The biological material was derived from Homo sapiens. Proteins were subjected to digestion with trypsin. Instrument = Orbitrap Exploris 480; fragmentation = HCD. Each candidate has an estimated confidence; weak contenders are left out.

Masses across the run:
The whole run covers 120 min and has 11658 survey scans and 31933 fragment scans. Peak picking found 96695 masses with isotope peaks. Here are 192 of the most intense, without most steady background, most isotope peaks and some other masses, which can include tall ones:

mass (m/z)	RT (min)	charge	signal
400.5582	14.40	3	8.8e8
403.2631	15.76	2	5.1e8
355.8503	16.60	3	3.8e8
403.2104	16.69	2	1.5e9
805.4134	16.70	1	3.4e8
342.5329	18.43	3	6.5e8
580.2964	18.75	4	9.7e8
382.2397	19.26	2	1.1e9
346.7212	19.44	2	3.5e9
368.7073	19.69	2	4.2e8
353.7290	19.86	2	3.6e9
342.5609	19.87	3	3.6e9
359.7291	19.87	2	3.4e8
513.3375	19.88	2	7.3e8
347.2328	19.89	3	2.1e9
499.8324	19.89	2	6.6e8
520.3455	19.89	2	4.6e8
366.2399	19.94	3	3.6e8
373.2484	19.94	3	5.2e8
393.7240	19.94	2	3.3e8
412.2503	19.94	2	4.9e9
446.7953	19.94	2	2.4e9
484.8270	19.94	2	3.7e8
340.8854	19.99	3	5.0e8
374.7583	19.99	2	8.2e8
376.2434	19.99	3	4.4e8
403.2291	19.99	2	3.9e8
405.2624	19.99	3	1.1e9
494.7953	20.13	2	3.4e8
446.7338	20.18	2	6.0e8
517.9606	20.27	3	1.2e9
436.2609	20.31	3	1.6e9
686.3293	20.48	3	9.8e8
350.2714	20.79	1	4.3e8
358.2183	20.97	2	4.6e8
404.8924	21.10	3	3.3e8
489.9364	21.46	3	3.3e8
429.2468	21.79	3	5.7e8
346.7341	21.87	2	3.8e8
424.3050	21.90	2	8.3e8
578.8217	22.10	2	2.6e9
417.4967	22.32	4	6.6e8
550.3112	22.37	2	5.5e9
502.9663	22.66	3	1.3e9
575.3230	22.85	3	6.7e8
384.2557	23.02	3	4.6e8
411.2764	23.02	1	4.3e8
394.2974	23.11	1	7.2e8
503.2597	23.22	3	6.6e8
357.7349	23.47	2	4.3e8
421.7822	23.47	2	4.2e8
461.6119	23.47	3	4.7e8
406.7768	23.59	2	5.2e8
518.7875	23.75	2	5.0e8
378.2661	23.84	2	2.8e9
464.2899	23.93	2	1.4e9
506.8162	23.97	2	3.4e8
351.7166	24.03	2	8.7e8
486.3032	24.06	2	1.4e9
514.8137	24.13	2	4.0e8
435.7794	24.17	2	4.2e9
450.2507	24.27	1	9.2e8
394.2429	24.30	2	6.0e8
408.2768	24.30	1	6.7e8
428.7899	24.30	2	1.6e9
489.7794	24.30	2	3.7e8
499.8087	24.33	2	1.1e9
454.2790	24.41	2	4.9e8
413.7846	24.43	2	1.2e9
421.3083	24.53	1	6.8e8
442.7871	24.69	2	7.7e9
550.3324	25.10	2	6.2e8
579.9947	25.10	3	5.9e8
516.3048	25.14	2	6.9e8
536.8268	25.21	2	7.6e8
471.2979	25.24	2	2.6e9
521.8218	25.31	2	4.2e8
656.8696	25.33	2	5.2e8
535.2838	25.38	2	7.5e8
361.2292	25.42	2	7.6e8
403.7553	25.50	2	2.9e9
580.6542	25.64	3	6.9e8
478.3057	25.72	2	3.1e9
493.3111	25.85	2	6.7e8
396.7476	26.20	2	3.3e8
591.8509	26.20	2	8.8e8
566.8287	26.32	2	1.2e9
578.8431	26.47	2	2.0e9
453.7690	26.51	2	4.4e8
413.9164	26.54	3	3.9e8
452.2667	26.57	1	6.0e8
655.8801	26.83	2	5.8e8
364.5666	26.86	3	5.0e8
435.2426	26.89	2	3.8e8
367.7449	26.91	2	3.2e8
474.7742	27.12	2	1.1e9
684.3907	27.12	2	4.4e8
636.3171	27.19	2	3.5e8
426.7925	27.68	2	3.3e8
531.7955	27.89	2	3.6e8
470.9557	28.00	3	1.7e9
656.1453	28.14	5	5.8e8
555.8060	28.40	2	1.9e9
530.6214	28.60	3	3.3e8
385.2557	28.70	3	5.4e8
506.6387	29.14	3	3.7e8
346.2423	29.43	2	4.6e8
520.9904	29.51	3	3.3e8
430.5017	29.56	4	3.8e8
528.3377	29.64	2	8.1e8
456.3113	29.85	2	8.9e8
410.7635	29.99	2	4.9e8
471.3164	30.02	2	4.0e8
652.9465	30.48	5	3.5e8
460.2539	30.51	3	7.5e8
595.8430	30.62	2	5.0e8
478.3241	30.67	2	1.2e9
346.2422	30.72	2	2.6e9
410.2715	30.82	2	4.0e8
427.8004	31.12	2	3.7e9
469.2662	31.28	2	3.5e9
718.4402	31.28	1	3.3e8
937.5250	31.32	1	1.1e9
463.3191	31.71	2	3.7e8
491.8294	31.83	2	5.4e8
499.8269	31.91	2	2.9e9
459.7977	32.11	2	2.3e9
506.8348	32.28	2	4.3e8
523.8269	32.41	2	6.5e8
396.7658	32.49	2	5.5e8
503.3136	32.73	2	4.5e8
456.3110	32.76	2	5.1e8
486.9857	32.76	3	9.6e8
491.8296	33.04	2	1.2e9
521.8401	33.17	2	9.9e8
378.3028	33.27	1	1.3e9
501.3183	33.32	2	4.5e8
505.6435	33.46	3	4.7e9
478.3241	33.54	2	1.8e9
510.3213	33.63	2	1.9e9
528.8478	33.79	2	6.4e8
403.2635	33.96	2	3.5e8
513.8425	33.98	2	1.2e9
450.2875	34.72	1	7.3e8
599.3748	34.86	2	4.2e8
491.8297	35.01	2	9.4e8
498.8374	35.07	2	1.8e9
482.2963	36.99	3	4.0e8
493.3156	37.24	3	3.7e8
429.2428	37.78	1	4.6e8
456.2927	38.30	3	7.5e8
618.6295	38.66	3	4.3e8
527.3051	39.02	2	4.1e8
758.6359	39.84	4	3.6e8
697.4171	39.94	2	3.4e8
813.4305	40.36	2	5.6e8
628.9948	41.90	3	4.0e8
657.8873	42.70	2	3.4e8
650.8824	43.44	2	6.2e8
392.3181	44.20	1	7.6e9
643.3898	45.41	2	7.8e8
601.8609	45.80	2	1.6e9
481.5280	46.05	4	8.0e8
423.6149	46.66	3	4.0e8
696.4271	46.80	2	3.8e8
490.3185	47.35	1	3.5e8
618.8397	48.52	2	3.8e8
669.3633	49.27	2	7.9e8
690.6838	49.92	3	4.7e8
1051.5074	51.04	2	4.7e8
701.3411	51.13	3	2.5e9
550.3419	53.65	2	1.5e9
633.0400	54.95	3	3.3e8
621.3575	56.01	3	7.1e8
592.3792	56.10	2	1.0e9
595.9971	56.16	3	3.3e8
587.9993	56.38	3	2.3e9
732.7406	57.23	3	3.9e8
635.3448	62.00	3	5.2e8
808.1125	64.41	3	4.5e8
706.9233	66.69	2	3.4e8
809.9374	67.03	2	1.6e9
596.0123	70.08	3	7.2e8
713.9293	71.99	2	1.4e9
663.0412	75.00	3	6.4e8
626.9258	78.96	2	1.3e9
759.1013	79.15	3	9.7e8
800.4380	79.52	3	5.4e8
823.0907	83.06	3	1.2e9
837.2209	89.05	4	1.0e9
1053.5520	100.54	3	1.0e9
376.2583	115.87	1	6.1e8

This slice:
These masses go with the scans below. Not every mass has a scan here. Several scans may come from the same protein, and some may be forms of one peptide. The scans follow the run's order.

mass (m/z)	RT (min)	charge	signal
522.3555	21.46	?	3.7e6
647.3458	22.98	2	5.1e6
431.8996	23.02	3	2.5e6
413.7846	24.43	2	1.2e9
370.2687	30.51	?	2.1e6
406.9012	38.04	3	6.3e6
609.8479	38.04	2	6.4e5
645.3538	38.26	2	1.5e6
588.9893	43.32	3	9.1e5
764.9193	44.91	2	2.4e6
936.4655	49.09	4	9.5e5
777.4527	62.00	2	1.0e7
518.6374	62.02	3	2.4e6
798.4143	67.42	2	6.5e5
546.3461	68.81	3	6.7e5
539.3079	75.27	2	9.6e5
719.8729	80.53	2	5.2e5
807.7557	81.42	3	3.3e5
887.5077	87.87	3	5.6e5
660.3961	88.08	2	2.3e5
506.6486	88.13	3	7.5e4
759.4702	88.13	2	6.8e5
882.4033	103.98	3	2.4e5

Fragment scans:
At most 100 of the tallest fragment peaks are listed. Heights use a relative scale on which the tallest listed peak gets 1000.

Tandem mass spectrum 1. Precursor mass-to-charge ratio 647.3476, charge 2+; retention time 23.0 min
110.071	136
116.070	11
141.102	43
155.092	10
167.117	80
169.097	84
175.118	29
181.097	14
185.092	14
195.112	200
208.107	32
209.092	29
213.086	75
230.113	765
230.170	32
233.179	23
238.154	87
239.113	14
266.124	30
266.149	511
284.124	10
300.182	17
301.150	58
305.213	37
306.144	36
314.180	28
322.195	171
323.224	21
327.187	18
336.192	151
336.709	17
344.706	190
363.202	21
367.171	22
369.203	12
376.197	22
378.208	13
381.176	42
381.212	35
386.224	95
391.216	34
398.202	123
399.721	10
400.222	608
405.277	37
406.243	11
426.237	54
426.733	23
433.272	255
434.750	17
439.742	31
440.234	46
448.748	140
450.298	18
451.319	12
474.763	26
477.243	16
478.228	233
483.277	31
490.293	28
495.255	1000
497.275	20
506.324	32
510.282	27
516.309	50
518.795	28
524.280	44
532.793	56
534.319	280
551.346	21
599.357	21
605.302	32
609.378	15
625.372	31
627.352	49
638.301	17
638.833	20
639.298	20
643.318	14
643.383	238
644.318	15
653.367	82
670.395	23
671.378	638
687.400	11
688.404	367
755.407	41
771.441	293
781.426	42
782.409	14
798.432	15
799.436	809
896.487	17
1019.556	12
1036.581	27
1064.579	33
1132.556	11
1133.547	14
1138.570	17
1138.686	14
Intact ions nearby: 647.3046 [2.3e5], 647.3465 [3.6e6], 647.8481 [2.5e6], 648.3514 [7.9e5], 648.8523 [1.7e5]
Annotation: y2 (230.113) | y3 (301.150) | y4 (398.202) | y5 (495.255) | b1 (433.272) | b2 (534.319) | b3 (671.378) | b4 (799.436) | b4++ (400.222) | b5 (896.487) | b5++ (448.748) | b6++ (497.275) | b7 (1064.579) | b7++ (532.793) | y2-NH3 (213.086) | y3-NH3 (284.124) | y4-NH3 (381.176) | y5-NH3 (478.228) | b2-H2O (516.309) | b3-H2O (653.367) | b4-H2O (781.426) | b4-NH3 (782.409) | b4-H2O++ (391.216) | b5-H2O++ (439.742) | b5-NH3++ (440.234) | b7-NH3++ (524.280) | a1 (405.277) | a2 (506.324) | a3 (643.383) | a4 (771.441) | a7 (1036.581) | prec-NH3++ (638.833) | internal PA-CO (141.102) | internal PP-CO (167.117) | internal PA (169.097) | internal PP (195.112) | internal TH (239.113) | internal HQ (266.124) | internal PPA (266.149) | internal PPAP (363.202) | internal THQ (367.171) | imm. H (110.071) | cleaved tag (305.213)
Candidate: (+304.21)-QTHQPPAPN
Chance of being right: 0.99

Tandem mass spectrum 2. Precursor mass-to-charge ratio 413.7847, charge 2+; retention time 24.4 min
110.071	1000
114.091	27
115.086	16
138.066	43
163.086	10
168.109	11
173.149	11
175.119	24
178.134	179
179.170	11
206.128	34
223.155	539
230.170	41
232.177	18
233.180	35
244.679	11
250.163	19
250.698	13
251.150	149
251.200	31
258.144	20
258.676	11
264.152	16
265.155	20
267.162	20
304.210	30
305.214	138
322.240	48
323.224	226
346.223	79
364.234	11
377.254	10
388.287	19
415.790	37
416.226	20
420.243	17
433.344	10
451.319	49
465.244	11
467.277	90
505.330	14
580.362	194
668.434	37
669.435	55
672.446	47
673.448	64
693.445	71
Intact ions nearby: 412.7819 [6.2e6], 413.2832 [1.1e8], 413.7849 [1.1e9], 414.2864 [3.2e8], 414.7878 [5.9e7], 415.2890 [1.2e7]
Annotation: no assignments
Candidate: none found

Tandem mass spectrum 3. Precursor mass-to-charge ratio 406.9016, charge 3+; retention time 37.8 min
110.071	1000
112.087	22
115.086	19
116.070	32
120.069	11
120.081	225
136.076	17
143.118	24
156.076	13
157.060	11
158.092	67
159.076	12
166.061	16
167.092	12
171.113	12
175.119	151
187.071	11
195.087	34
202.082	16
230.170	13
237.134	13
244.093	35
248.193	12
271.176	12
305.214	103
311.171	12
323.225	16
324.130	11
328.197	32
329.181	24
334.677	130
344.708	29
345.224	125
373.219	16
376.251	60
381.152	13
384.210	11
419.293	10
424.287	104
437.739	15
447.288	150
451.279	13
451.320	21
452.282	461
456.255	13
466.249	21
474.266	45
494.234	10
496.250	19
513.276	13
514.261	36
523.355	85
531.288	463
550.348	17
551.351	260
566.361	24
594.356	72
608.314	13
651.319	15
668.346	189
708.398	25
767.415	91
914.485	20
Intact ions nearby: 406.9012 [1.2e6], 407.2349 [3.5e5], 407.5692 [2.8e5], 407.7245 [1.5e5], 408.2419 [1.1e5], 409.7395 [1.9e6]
Annotation: y1 (175.119) | y3 (345.224) | y4 (474.266) | y5 (531.288) | y6 (668.346) | y6++ (334.677) | y7 (767.415) | y7++ (384.210) | b1 (452.282) | b2 (551.351) | b3++ (344.708) | b4++ (373.219) | b5++ (437.739) | b6++ (466.249) | y1-NH3 (158.092) | y2-NH3 (271.176) | y3-NH3 (328.197) | y4-H2O (456.255) | y5-H2O (513.276) | y5-NH3 (514.261) | y6-NH3 (651.319) | a1 (424.287) | a2 (523.355) | internal GL-CO (143.118) | internal GE-CO (159.076) | internal HG-CO (167.092) | internal GL (171.113) | internal GE (187.071) | internal HG (195.087) | internal VH (237.134) | internal GEG (244.093) | internal HGE (324.130) | internal HGEG (381.152) | imm. H (110.071) | imm. R-NH3 (112.087) | imm. F (120.081) | cleaved tag (305.214)
Candidate: (+304.21)-FVHGEGLR
Chance of being right: 0.99

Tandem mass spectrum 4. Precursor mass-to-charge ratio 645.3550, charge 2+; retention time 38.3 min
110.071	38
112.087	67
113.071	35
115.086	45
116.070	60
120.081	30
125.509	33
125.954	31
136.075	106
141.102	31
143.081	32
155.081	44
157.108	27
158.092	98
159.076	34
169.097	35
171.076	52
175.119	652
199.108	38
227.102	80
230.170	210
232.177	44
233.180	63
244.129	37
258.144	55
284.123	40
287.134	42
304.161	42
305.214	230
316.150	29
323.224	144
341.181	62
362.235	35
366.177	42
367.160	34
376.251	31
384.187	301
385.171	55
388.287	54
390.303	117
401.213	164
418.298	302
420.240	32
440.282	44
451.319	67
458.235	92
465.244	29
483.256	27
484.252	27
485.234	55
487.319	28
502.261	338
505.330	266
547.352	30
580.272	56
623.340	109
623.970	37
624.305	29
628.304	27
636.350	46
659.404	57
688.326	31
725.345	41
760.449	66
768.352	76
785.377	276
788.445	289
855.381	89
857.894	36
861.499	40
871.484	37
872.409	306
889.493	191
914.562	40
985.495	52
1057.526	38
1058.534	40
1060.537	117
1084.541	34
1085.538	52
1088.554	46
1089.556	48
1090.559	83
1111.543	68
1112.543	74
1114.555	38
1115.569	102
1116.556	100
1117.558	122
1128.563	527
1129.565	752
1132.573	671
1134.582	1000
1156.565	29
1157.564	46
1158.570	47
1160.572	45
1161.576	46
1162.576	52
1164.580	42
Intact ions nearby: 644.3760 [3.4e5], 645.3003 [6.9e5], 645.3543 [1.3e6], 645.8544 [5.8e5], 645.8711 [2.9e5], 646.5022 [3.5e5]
Annotation: y1 (175.119) | y2 (304.161) | y3 (401.213) | y4 (502.261) | y6 (688.326) | y7 (785.377) | y8 (872.409) | b1 (418.298) | b2 (505.330) | b4 (659.404) | b5 (788.445) | b6 (889.493) | y1-H2O (157.108) | y1-NH3 (158.092) | y2-NH3 (287.134) | y3-NH3 (384.187) | y4-H2O (484.252) | y4-NH3 (485.234) | y7-NH3 (768.352) | y8-NH3 (855.381) | b2-H2O (487.319) | b6-H2O (871.484) | a1 (390.303) | a5 (760.449) | a6 (861.499) | prec-H2O++ (636.350) | internal PGE (284.123) | internal PGET (385.171) | imm. R-NH3 (112.087) | cleaved tag (305.214)
Candidate: (+304.21)-LSPGETPER
Chance of being right: 0.99

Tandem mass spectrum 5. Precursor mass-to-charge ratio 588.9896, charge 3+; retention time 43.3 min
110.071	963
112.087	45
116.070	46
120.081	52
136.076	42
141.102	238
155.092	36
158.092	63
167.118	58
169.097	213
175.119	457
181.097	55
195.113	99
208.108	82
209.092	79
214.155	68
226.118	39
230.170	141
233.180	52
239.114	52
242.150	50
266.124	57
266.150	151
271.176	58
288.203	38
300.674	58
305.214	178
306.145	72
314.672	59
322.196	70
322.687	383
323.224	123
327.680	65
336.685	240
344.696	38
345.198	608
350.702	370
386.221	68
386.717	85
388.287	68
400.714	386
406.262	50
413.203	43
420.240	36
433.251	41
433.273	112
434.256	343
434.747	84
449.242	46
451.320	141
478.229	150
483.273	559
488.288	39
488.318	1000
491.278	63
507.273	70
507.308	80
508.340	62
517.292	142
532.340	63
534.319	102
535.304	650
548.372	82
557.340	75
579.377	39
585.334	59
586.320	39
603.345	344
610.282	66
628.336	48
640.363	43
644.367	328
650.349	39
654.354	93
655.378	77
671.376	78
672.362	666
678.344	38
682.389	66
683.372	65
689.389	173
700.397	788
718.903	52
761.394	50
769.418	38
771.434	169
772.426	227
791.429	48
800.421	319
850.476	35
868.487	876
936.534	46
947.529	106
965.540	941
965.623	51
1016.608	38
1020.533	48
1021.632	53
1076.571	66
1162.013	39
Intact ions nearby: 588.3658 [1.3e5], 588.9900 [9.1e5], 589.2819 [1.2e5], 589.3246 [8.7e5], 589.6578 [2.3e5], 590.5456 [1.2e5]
Annotation: y1 (175.119) | y2 (288.203) | y4 (488.318) | y5 (603.345) | y6 (700.397) | y6++ (350.702) | y7 (771.434) | y7++ (386.221) | y8 (868.487) | y8++ (434.747) | y9 (965.540) | y9++ (483.273) | b1 (434.256) | b2 (535.304) | b3 (672.362) | b3++ (336.685) | b4 (800.421) | b4++ (400.714) | b5++ (449.242) | y1-NH3 (158.092) | y2-NH3 (271.176) | y5-H2O (585.334) | y5-NH3 (586.320) | y6-H2O (682.389) | y6-NH3 (683.372) | y8-H2O (850.476) | y9-H2O (947.529) | y10-NH3 (1076.571) | b2-H2O (517.292) | b3-H2O (654.354) | b3-H2O++ (327.680) | a1 (406.262) | a2 (507.308) | a3 (644.367) | a4 (772.426) | internal PA-CO (141.102) | internal PP-CO (167.118) | internal PA (169.097) | internal PP (195.113) | internal QP (226.118) | internal TH (239.114) | internal HQ (266.124) | internal PPA (266.150) | internal PN(+0.98)SL (413.203) | internal PPAPN(+0.98) (478.229) | imm. H (110.071) | imm. R-NH3 (112.087) | cleaved tag (305.214)
Candidate: (+304.21)-Q(+0.98)THQPPAPN(+0.98)SLIR
Chance of being right: 0.99

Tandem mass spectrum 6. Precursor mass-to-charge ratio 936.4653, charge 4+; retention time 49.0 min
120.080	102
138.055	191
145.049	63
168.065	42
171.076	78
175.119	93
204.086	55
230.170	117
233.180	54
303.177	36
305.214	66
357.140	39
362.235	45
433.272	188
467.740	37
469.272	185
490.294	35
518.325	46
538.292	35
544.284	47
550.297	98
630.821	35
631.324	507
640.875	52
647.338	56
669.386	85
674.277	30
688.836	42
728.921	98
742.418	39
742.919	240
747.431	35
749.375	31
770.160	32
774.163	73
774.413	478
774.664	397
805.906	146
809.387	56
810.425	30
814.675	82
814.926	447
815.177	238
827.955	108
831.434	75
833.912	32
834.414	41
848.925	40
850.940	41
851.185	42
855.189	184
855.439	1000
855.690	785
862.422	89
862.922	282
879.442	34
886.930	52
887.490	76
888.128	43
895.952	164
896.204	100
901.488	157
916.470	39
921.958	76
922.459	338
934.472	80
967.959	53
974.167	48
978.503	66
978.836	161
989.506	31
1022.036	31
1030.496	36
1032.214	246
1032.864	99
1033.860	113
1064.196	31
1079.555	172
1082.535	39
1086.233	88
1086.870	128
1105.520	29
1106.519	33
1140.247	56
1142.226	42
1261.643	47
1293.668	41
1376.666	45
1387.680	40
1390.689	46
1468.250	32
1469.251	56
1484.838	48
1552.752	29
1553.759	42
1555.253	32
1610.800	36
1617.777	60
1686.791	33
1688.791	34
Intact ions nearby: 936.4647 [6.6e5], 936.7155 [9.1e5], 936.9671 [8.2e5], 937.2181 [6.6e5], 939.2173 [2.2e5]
Annotation: no assignments
Candidate: no reliable match

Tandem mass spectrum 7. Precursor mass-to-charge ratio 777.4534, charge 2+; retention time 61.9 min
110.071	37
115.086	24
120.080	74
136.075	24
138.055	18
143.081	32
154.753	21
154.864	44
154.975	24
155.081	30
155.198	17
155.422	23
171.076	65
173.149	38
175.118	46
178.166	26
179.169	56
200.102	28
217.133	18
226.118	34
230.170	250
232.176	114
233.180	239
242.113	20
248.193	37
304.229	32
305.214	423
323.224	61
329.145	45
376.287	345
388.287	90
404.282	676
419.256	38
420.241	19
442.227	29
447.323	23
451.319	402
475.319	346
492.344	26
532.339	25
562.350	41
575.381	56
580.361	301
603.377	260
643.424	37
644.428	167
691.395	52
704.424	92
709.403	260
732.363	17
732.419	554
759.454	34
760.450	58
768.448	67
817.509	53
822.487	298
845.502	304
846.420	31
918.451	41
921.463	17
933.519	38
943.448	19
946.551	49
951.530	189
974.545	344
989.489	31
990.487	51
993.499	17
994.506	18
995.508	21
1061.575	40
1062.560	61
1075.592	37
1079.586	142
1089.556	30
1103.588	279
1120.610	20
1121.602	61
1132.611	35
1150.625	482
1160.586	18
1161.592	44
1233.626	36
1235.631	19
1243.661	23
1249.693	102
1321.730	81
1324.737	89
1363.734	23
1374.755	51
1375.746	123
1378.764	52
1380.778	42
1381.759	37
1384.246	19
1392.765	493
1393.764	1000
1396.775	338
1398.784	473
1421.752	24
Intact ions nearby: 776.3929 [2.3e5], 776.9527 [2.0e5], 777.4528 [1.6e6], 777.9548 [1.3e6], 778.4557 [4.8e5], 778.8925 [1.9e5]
Annotation: y1 (451.319) | y2 (580.361) | y3 (709.403) | y4 (822.487) | y5 (951.530) | y6 (1079.586) | y7 (1150.625) | b1 (404.282) | b2 (475.319) | b3 (603.377) | b4 (732.419) | b5 (845.502) | b6 (974.545) | b7 (1103.588) | y2-H2O (562.350) | y3-H2O (691.395) | y5-H2O (933.519) | y6-H2O (1061.575) | y6-NH3 (1062.560) | y7-H2O (1132.611) | a1 (376.287) | a2 (447.323) | a3 (575.381) | a4 (704.424) | a5 (817.509) | a6 (946.551) | a7 (1075.592) | prec-H2O++ (768.448) | internal AQ (200.102) | internal AQE (329.145) | internal AQEL (442.227) | cleaved tag (305.214)
Candidate: (+304.21)-VAQELEEK(+304.21)
Chance of being right: 0.99

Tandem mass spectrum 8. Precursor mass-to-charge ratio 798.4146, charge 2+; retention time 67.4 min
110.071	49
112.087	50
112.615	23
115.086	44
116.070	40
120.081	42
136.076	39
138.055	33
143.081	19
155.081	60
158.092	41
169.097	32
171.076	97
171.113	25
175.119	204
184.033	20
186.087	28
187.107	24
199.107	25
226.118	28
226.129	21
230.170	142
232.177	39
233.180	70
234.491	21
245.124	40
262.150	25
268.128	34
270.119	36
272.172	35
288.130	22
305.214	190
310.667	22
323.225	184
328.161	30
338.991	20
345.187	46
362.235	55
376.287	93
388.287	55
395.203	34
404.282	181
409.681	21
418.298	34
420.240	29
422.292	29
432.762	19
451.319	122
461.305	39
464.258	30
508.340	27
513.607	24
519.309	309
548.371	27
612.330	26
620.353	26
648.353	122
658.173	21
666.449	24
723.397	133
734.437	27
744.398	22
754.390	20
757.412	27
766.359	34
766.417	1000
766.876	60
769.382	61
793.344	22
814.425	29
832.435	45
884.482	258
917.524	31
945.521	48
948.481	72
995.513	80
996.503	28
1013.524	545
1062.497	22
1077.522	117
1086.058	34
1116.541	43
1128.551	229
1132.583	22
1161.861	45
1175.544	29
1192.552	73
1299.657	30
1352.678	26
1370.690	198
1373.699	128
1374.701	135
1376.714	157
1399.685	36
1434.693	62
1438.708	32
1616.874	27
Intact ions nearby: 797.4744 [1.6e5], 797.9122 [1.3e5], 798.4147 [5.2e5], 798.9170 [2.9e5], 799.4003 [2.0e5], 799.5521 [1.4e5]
Annotation: y1 (175.119) | y2 (262.150) | y8 (948.481) | y9 (1077.522) | y10 (1192.552) | b1 (404.282) | b2 (519.309) | b3 (648.353) | b5 (832.435) | b6 (945.521) | y1-NH3 (158.092) | y2-NH3 (245.124) | y3-CH4SO (345.187) | y8-CH4SO (884.482) | y9-CH4SO (1013.524) | y10-CH4SO (1128.551) | b5-H2O (814.425) | a1 (376.287) | a3 (620.353) | a6 (917.524) | prec-CH4SO++ (766.417) | imm. R-NH3 (112.087) | cleaved tag (305.214)
Candidate: (+304.21)-VN(+0.98)EPSILEM(+15.99)SR
Chance of being right: 0.99

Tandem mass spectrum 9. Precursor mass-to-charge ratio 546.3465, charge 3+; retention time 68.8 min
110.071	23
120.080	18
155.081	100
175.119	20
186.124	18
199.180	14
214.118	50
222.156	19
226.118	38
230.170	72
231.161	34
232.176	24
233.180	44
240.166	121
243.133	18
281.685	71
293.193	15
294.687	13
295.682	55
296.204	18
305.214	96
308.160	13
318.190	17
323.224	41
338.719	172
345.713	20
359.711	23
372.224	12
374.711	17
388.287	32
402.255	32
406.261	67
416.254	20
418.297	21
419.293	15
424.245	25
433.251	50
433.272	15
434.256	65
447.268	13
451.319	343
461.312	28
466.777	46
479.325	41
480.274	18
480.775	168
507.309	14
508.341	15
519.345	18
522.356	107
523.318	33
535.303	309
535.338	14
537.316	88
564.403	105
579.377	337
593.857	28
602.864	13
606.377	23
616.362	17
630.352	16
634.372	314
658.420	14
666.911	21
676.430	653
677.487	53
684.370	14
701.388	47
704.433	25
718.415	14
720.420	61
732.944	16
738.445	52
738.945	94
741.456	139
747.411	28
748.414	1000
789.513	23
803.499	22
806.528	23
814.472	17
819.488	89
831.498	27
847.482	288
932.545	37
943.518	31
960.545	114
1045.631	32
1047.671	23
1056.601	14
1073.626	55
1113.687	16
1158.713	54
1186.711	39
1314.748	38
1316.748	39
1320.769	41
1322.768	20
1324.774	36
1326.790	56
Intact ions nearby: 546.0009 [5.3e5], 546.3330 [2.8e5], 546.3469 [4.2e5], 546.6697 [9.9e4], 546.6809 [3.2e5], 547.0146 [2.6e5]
Annotation: y1 (451.319) | y2 (564.403) | y3 (677.487) | y4 (806.528) | y6 (1047.671) | b1 (461.312) | b1++ (231.161) | b2++ (295.682) | b4 (831.498) | b4++ (416.254) | b5 (960.545) | b5++ (480.775) | b6 (1073.626) | b6++ (537.316) | b7 (1186.711) | b7++ (593.857) | y7-H2O (1158.713) | b4-NH3 (814.472) | b5-NH3 (943.518) | b6-NH3 (1056.601) | a4 (803.499) | a5 (932.545) | a6 (1045.631) | cleaved tag (305.214)
Candidate: (+304.21)-REIQELLK(+304.21)
Chance of being right: 0.70
Other possibilities: (+304.21)-REQIELLK(+304.21) (0.30)
The order of two neighbouring residues is in doubt.

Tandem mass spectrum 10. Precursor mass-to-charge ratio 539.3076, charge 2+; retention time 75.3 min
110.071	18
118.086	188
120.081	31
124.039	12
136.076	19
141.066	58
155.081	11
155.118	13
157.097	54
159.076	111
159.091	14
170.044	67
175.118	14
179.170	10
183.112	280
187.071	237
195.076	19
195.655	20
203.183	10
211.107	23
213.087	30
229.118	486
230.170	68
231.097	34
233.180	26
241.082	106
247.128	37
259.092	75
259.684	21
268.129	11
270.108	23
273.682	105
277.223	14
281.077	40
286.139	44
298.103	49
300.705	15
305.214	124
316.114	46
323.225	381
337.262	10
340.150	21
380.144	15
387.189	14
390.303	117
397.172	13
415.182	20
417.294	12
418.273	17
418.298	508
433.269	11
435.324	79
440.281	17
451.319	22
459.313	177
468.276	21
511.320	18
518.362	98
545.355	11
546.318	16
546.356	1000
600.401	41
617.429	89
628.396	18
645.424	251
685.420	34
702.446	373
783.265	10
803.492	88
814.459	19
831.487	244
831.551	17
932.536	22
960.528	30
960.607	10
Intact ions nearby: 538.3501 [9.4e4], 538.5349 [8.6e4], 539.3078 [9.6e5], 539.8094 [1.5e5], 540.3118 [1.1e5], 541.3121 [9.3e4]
Annotation: y1 (118.086) | y2 (247.128) | b1 (418.298) | b2 (546.356) | b3 (645.424) | b4 (702.446) | b5 (831.487) | b6 (960.528) | y2-H2O (229.118) | y4-H2O (415.182) | b3-NH3 (628.396) | b4-NH3 (685.420) | b5-NH3 (814.459) | a1 (390.303) | a2 (518.362) | a3 (617.429) | a5 (803.492) | a6 (932.536) | internal VG (157.097) | internal GE-CO (159.076) | internal GE (187.071) | internal EE-CO (231.097) | internal EE-H2O (241.082) | internal EE (259.092) | internal VGE-H2O (268.129) | internal VGE (286.139) | internal GEE-H2O (298.103) | internal GEE (316.114) | cleaved tag (305.214)
Candidate: (+304.21)-LQVGEEV
Chance of being right: 0.98

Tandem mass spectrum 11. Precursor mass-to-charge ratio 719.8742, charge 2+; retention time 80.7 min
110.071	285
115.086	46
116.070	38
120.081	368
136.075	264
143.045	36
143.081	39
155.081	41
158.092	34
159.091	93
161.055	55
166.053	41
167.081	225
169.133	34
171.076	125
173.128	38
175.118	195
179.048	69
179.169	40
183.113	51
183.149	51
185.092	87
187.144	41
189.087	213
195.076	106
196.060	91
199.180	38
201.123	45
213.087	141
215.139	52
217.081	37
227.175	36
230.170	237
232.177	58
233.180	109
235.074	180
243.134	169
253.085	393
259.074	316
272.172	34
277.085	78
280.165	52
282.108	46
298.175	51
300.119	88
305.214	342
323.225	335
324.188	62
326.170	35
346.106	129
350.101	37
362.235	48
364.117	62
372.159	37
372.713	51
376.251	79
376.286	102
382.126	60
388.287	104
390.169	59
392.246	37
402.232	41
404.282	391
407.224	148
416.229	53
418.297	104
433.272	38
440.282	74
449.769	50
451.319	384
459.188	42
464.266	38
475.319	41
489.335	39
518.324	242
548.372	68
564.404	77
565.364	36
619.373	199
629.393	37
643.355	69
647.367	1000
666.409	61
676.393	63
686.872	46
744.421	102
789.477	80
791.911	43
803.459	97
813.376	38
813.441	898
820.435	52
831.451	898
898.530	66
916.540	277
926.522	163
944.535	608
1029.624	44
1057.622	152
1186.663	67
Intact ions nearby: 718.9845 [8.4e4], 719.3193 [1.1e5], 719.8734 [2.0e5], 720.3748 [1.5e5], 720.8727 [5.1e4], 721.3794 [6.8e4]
Annotation: y2 (253.085) | y3 (382.126) | b1 (404.282) | b2 (518.324) | b3 (647.367) | b4 (744.421) | b5 (831.451) | b6 (944.535) | b7 (1057.622) | b8 (1186.663) | y2-CH4SO (189.087) | y2-H2O (235.074) | y3-H2O (364.117) | b5-H2O (813.441) | b6-H2O (926.522) | a1 (376.286) | a3 (619.373) | a5 (803.459) | a6 (916.540) | a7 (1029.624) | internal PS-H2O (167.081) | internal SI-CO (173.128) | internal SI-H2O (183.113) | internal PS (185.092) | internal IL-CO (199.180) | internal SI (201.123) | internal LE-CO (215.139) | internal IL (227.175) | internal LE (243.134) | internal EM(+15.99)-H2O (259.074) | internal EM(+15.99) (277.085) | internal PSI-H2O (280.165) | internal PSI (298.175) | internal LEM(+15.99)-H2O (372.159) | internal LEM(+15.99) (390.169) | cleaved tag (305.214)
Candidate: (+304.21)-VNEPSILEM(+15.99)S
Chance of being right: 0.99

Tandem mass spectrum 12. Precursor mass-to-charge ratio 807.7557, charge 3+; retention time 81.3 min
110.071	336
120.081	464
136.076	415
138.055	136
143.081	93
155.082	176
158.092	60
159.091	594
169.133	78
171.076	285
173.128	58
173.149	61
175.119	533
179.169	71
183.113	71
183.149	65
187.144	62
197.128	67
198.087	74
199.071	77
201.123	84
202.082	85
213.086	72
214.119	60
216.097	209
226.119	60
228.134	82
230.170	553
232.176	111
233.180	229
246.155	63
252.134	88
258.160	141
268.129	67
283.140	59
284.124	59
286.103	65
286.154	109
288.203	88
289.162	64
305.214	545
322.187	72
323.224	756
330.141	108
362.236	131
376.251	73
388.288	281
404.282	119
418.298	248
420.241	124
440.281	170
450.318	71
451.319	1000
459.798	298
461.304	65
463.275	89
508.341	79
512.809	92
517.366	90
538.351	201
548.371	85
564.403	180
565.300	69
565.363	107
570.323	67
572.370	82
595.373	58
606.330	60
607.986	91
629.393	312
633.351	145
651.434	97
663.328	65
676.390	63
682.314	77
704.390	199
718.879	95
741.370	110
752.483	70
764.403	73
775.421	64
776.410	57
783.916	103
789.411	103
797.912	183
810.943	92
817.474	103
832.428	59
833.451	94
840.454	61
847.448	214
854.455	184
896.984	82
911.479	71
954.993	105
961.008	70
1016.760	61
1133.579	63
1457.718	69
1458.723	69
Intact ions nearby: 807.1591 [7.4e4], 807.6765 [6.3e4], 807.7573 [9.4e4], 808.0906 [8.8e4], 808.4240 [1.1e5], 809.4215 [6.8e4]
Annotation: no assignments
Candidate: unassigned

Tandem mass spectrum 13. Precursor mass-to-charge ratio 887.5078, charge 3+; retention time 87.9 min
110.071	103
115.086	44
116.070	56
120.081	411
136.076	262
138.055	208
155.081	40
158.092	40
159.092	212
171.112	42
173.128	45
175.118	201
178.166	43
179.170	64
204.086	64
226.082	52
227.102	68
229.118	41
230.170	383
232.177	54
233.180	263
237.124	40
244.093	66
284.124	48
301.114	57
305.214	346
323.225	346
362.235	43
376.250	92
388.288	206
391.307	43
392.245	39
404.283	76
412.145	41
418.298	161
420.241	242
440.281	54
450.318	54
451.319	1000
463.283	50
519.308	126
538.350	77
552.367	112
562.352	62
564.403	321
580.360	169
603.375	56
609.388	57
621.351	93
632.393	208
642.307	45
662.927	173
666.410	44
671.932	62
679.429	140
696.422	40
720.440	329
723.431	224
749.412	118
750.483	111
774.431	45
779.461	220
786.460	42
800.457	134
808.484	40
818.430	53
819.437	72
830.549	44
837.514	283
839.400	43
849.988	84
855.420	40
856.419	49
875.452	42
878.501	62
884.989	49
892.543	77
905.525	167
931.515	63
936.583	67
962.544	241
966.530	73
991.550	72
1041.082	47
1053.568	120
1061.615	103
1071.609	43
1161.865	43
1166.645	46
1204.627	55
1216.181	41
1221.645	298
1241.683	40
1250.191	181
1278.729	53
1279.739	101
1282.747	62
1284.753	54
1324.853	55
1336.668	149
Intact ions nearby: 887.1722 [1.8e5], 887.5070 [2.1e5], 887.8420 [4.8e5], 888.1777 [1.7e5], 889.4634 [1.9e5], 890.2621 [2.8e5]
Annotation: y1 (451.319) | y2 (580.360) | y3 (679.429) | y5 (905.525) | y6 (962.544) | y7 (1061.615) | y8 (1221.645) | y9 (1336.668) | y10++ (884.989) | y13++ (1071.609) | b1 (420.241) | b2 (519.308) | b3 (632.393) | b4 (779.461) | b5 (892.543) | b6 (1324.853) | b6++ (662.927) | b7++ (720.440) | b8++ (800.457) | b9++ (849.988) | b10++ (878.501) | b12++ (991.550) | b13++ (1041.082) | y2-H2O (562.352) | y8-NH3 (1204.627) | a1 (392.245) | internal GP (155.081) | internal PE (227.102) | internal EV (229.118) | internal GPE (284.124) | internal FLK(+304.21)D (808.484) | imm. F (120.081) | cleaved tag (305.214)
Candidate: (+304.21)-DVLFLK(+304.21)DC(+57.02)VGPEVEK(+304.21)
Chance of being right: 0.99

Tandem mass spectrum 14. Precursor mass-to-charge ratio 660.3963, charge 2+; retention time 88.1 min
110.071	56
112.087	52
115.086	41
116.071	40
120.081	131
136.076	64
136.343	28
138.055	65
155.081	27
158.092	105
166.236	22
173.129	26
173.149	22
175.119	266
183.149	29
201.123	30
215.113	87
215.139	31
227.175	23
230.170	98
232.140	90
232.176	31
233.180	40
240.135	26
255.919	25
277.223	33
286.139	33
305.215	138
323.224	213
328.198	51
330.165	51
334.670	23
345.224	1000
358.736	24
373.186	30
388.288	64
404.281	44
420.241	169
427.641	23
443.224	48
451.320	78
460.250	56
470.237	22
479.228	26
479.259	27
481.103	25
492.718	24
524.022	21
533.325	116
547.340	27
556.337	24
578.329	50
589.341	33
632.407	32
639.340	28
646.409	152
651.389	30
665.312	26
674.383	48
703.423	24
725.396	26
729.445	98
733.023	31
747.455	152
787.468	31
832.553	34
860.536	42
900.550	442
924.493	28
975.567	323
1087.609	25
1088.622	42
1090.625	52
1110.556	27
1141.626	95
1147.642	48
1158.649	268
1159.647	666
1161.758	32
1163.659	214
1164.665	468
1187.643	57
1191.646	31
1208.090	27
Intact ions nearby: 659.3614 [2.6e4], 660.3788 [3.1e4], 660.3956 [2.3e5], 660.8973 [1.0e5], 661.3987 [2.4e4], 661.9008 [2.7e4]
Annotation: y1 (175.119) | y2 (232.140) | y3 (345.224) | y4 (460.250) | y6 (674.383) | y7 (787.468) | y8 (900.550) | b1 (420.241) | b2 (533.325) | b3 (646.409) | b4 (747.455) | b5 (860.536) | b6 (975.567) | y1-NH3 (158.092) | y2-NH3 (215.113) | y3-NH3 (328.198) | y4-NH3 (443.224) | b4-H2O (729.445) | prec-H2O++ (651.389) | internal LT (215.139) | internal IL (227.175) | internal DIG (286.139) | internal TID (330.165) | imm. R-NH3 (112.087) | cleaved tag (305.215)
Candidate: (+304.21)-DILTIDIGR
Chance of being right: 0.99

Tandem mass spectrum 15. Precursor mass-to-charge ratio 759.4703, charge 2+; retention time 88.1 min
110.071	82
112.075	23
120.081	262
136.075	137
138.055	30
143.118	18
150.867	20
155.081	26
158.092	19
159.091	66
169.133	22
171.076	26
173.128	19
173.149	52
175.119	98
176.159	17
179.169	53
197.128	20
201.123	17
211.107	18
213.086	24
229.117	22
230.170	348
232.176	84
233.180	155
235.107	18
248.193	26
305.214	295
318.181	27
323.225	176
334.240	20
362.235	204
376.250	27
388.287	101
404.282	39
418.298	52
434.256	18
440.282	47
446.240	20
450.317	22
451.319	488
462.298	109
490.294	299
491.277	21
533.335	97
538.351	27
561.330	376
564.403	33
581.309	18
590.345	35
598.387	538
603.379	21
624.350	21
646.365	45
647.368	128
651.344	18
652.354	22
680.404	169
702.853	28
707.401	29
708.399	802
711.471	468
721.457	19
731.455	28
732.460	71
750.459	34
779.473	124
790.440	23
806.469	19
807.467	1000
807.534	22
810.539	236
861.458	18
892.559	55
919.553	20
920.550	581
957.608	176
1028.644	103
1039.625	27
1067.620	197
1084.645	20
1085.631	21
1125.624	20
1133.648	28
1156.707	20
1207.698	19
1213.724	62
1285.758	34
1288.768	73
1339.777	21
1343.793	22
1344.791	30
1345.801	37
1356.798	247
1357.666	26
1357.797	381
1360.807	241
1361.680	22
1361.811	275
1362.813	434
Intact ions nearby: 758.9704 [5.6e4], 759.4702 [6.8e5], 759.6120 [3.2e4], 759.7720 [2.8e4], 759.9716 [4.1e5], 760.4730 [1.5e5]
Annotation: y1 (451.319) | y2 (598.387) | y3 (711.471) | y4 (810.539) | y5 (957.608) | y6 (1028.644) | y7 (1156.707) | b1 (362.235) | b2 (490.294) | b3 (561.330) | b4 (708.399) | b5 (807.467) | b6 (920.550) | b7 (1067.620) | b5-NH3 (790.440) | a1 (334.240) | a2 (462.298) | a3 (533.335) | a4 (680.404) | a5 (779.473) | a6 (892.559) | a7 (1039.625) | prec-H2O++ (750.459) | internal AFV (318.181) | internal QAFV (446.240) | imm. F (120.081) | cleaved tag (305.214)
Candidate: (+304.21)-GQAFVIFK(+304.21)
Chance of being right: 0.99

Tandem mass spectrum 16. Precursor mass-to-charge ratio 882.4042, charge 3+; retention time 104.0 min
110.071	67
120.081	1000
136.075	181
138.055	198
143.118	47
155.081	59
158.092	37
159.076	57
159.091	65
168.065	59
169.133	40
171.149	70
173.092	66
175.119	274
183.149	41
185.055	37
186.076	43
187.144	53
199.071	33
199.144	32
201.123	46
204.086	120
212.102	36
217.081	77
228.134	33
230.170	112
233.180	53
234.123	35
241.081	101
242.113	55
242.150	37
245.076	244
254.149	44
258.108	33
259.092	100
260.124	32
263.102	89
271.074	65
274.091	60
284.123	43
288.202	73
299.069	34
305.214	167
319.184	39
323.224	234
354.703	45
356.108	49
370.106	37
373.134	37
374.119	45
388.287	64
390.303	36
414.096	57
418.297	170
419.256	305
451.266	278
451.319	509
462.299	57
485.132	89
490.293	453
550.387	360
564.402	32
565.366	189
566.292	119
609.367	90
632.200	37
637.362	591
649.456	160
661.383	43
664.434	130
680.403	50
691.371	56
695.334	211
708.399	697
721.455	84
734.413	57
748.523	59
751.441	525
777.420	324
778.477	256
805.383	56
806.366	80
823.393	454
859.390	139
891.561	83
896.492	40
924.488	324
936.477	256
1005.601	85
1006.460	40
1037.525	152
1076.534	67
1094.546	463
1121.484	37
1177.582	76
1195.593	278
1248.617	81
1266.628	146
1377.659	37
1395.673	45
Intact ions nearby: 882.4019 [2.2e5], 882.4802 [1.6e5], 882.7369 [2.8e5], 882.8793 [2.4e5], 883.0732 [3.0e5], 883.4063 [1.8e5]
Annotation: y1 (175.119) | y2 (288.202) | y3 (451.266) | y4 (566.292) | y5 (695.334) | y6 (823.393) | y7 (936.477) | y8 (1037.525) | y9 (1094.546) | y10 (1195.593) | y11 (1266.628) | y12 (1395.673) | b1 (419.256) | b2 (490.293) | b3 (637.362) | b4 (708.399) | b5 (859.390) | b6 (1006.460) | b7 (1121.484) | y1-NH3 (158.092) | y6-H2O (805.383) | y6-NH3 (806.366) | y9-H2O (1076.534) | y10-H2O (1177.582) | y11-H2O (1248.617) | y12-H2O (1377.659) | b4-NH3 (691.371) | a2 (462.299) | a3 (609.367) | a4 (680.403) | internal AT-H2O (155.081) | internal TG (159.076) | internal AT (173.092) | internal DE-CO (217.081) | internal EE-H2O (241.081) | internal TGT-H2O (242.113) | internal IQ (242.150) | internal DE (245.076) | internal QE (258.108) | internal EE (259.092) | internal TGT (260.124) | internal FD (263.102) | internal C(+47.98)F-CO (271.074) | internal C(+47.98)F (299.069) | internal DEE-H2O (356.108) | internal FAC(+47.98) (370.106) | internal QED (373.134) | internal DEE (374.119) | internal C(+47.98)FD (414.096) | internal AC(+47.98)FD (485.132) | imm. F (120.081) | imm. Y (136.075) | cleaved tag (305.214)
Candidate: (+304.21)-NAFAC(+47.98)FDEEATGTIQEDYLR
Chance of being right: 0.90

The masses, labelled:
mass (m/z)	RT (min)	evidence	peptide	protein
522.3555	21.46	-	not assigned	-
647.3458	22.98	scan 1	(+304.21)-QTHQPPAPN	C1QC
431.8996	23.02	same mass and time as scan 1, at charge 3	(+304.21)-QTHQPPAPN	C1QC
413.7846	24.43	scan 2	not assigned	-
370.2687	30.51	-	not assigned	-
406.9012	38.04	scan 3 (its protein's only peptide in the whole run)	(+304.21)-FVHGEGLR	TSPO (rests on one peptide)
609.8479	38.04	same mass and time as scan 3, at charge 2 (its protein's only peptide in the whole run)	(+304.21)-FVHGEGLR	TSPO (rests on one peptide)
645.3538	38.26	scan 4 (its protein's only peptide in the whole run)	(+304.21)-LSPGETPER	PPP1R18 (rests on one peptide)
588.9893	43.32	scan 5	(+304.21)-Q(+0.98)THQPPAPN(+0.98)SLIR	C1QC
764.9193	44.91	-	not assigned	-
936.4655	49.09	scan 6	not assigned	-
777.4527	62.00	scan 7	(+304.21)-VAQELEEK(+304.21)	APOL1
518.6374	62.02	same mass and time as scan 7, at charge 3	(+304.21)-VAQELEEK(+304.21)	APOL1
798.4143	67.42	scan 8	(+304.21)-VN(+0.98)EPSILEM(+15.99)SR	APOL1
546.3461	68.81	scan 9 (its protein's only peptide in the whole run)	(+304.21)-REIQELLK(+304.21) (uncertain)	FAM184A, if the peptide is right (rests on one peptide)
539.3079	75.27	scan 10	(+304.21)-LQVGEEV	C1QC
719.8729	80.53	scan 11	(+304.21)-VNEPSILEM(+15.99)S	APOL1
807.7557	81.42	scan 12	not assigned	-
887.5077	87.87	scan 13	(+304.21)-DVLFLK(+304.21)DC(+57.02)VGPEVEK(+304.21)	PGK1
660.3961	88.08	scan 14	(+304.21)-DILTIDIGR	ECM1
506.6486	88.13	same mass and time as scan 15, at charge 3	(+304.21)-GQAFVIFK(+304.21)	SNRPB2 (or a close relative)
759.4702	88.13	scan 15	(+304.21)-GQAFVIFK(+304.21)	SNRPB2 (or a close relative)
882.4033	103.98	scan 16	(+304.21)-NAFAC(+47.98)FDEEATGTIQEDYLR	MYL12A (or a close relative)

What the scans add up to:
- Scans 1, 5 and 10: 3 peptides of Complement C1q subcomponent subunit C (C1QC, P02747). These scans cover residues 127-139 and 211-217 of its 245 residues.
- Scans 7, 8 and 11: 3 peptides of Apolipoprotein L1 (APOL1, O14791). These scans cover residues 321-331 and 374-381 of its 398 residues.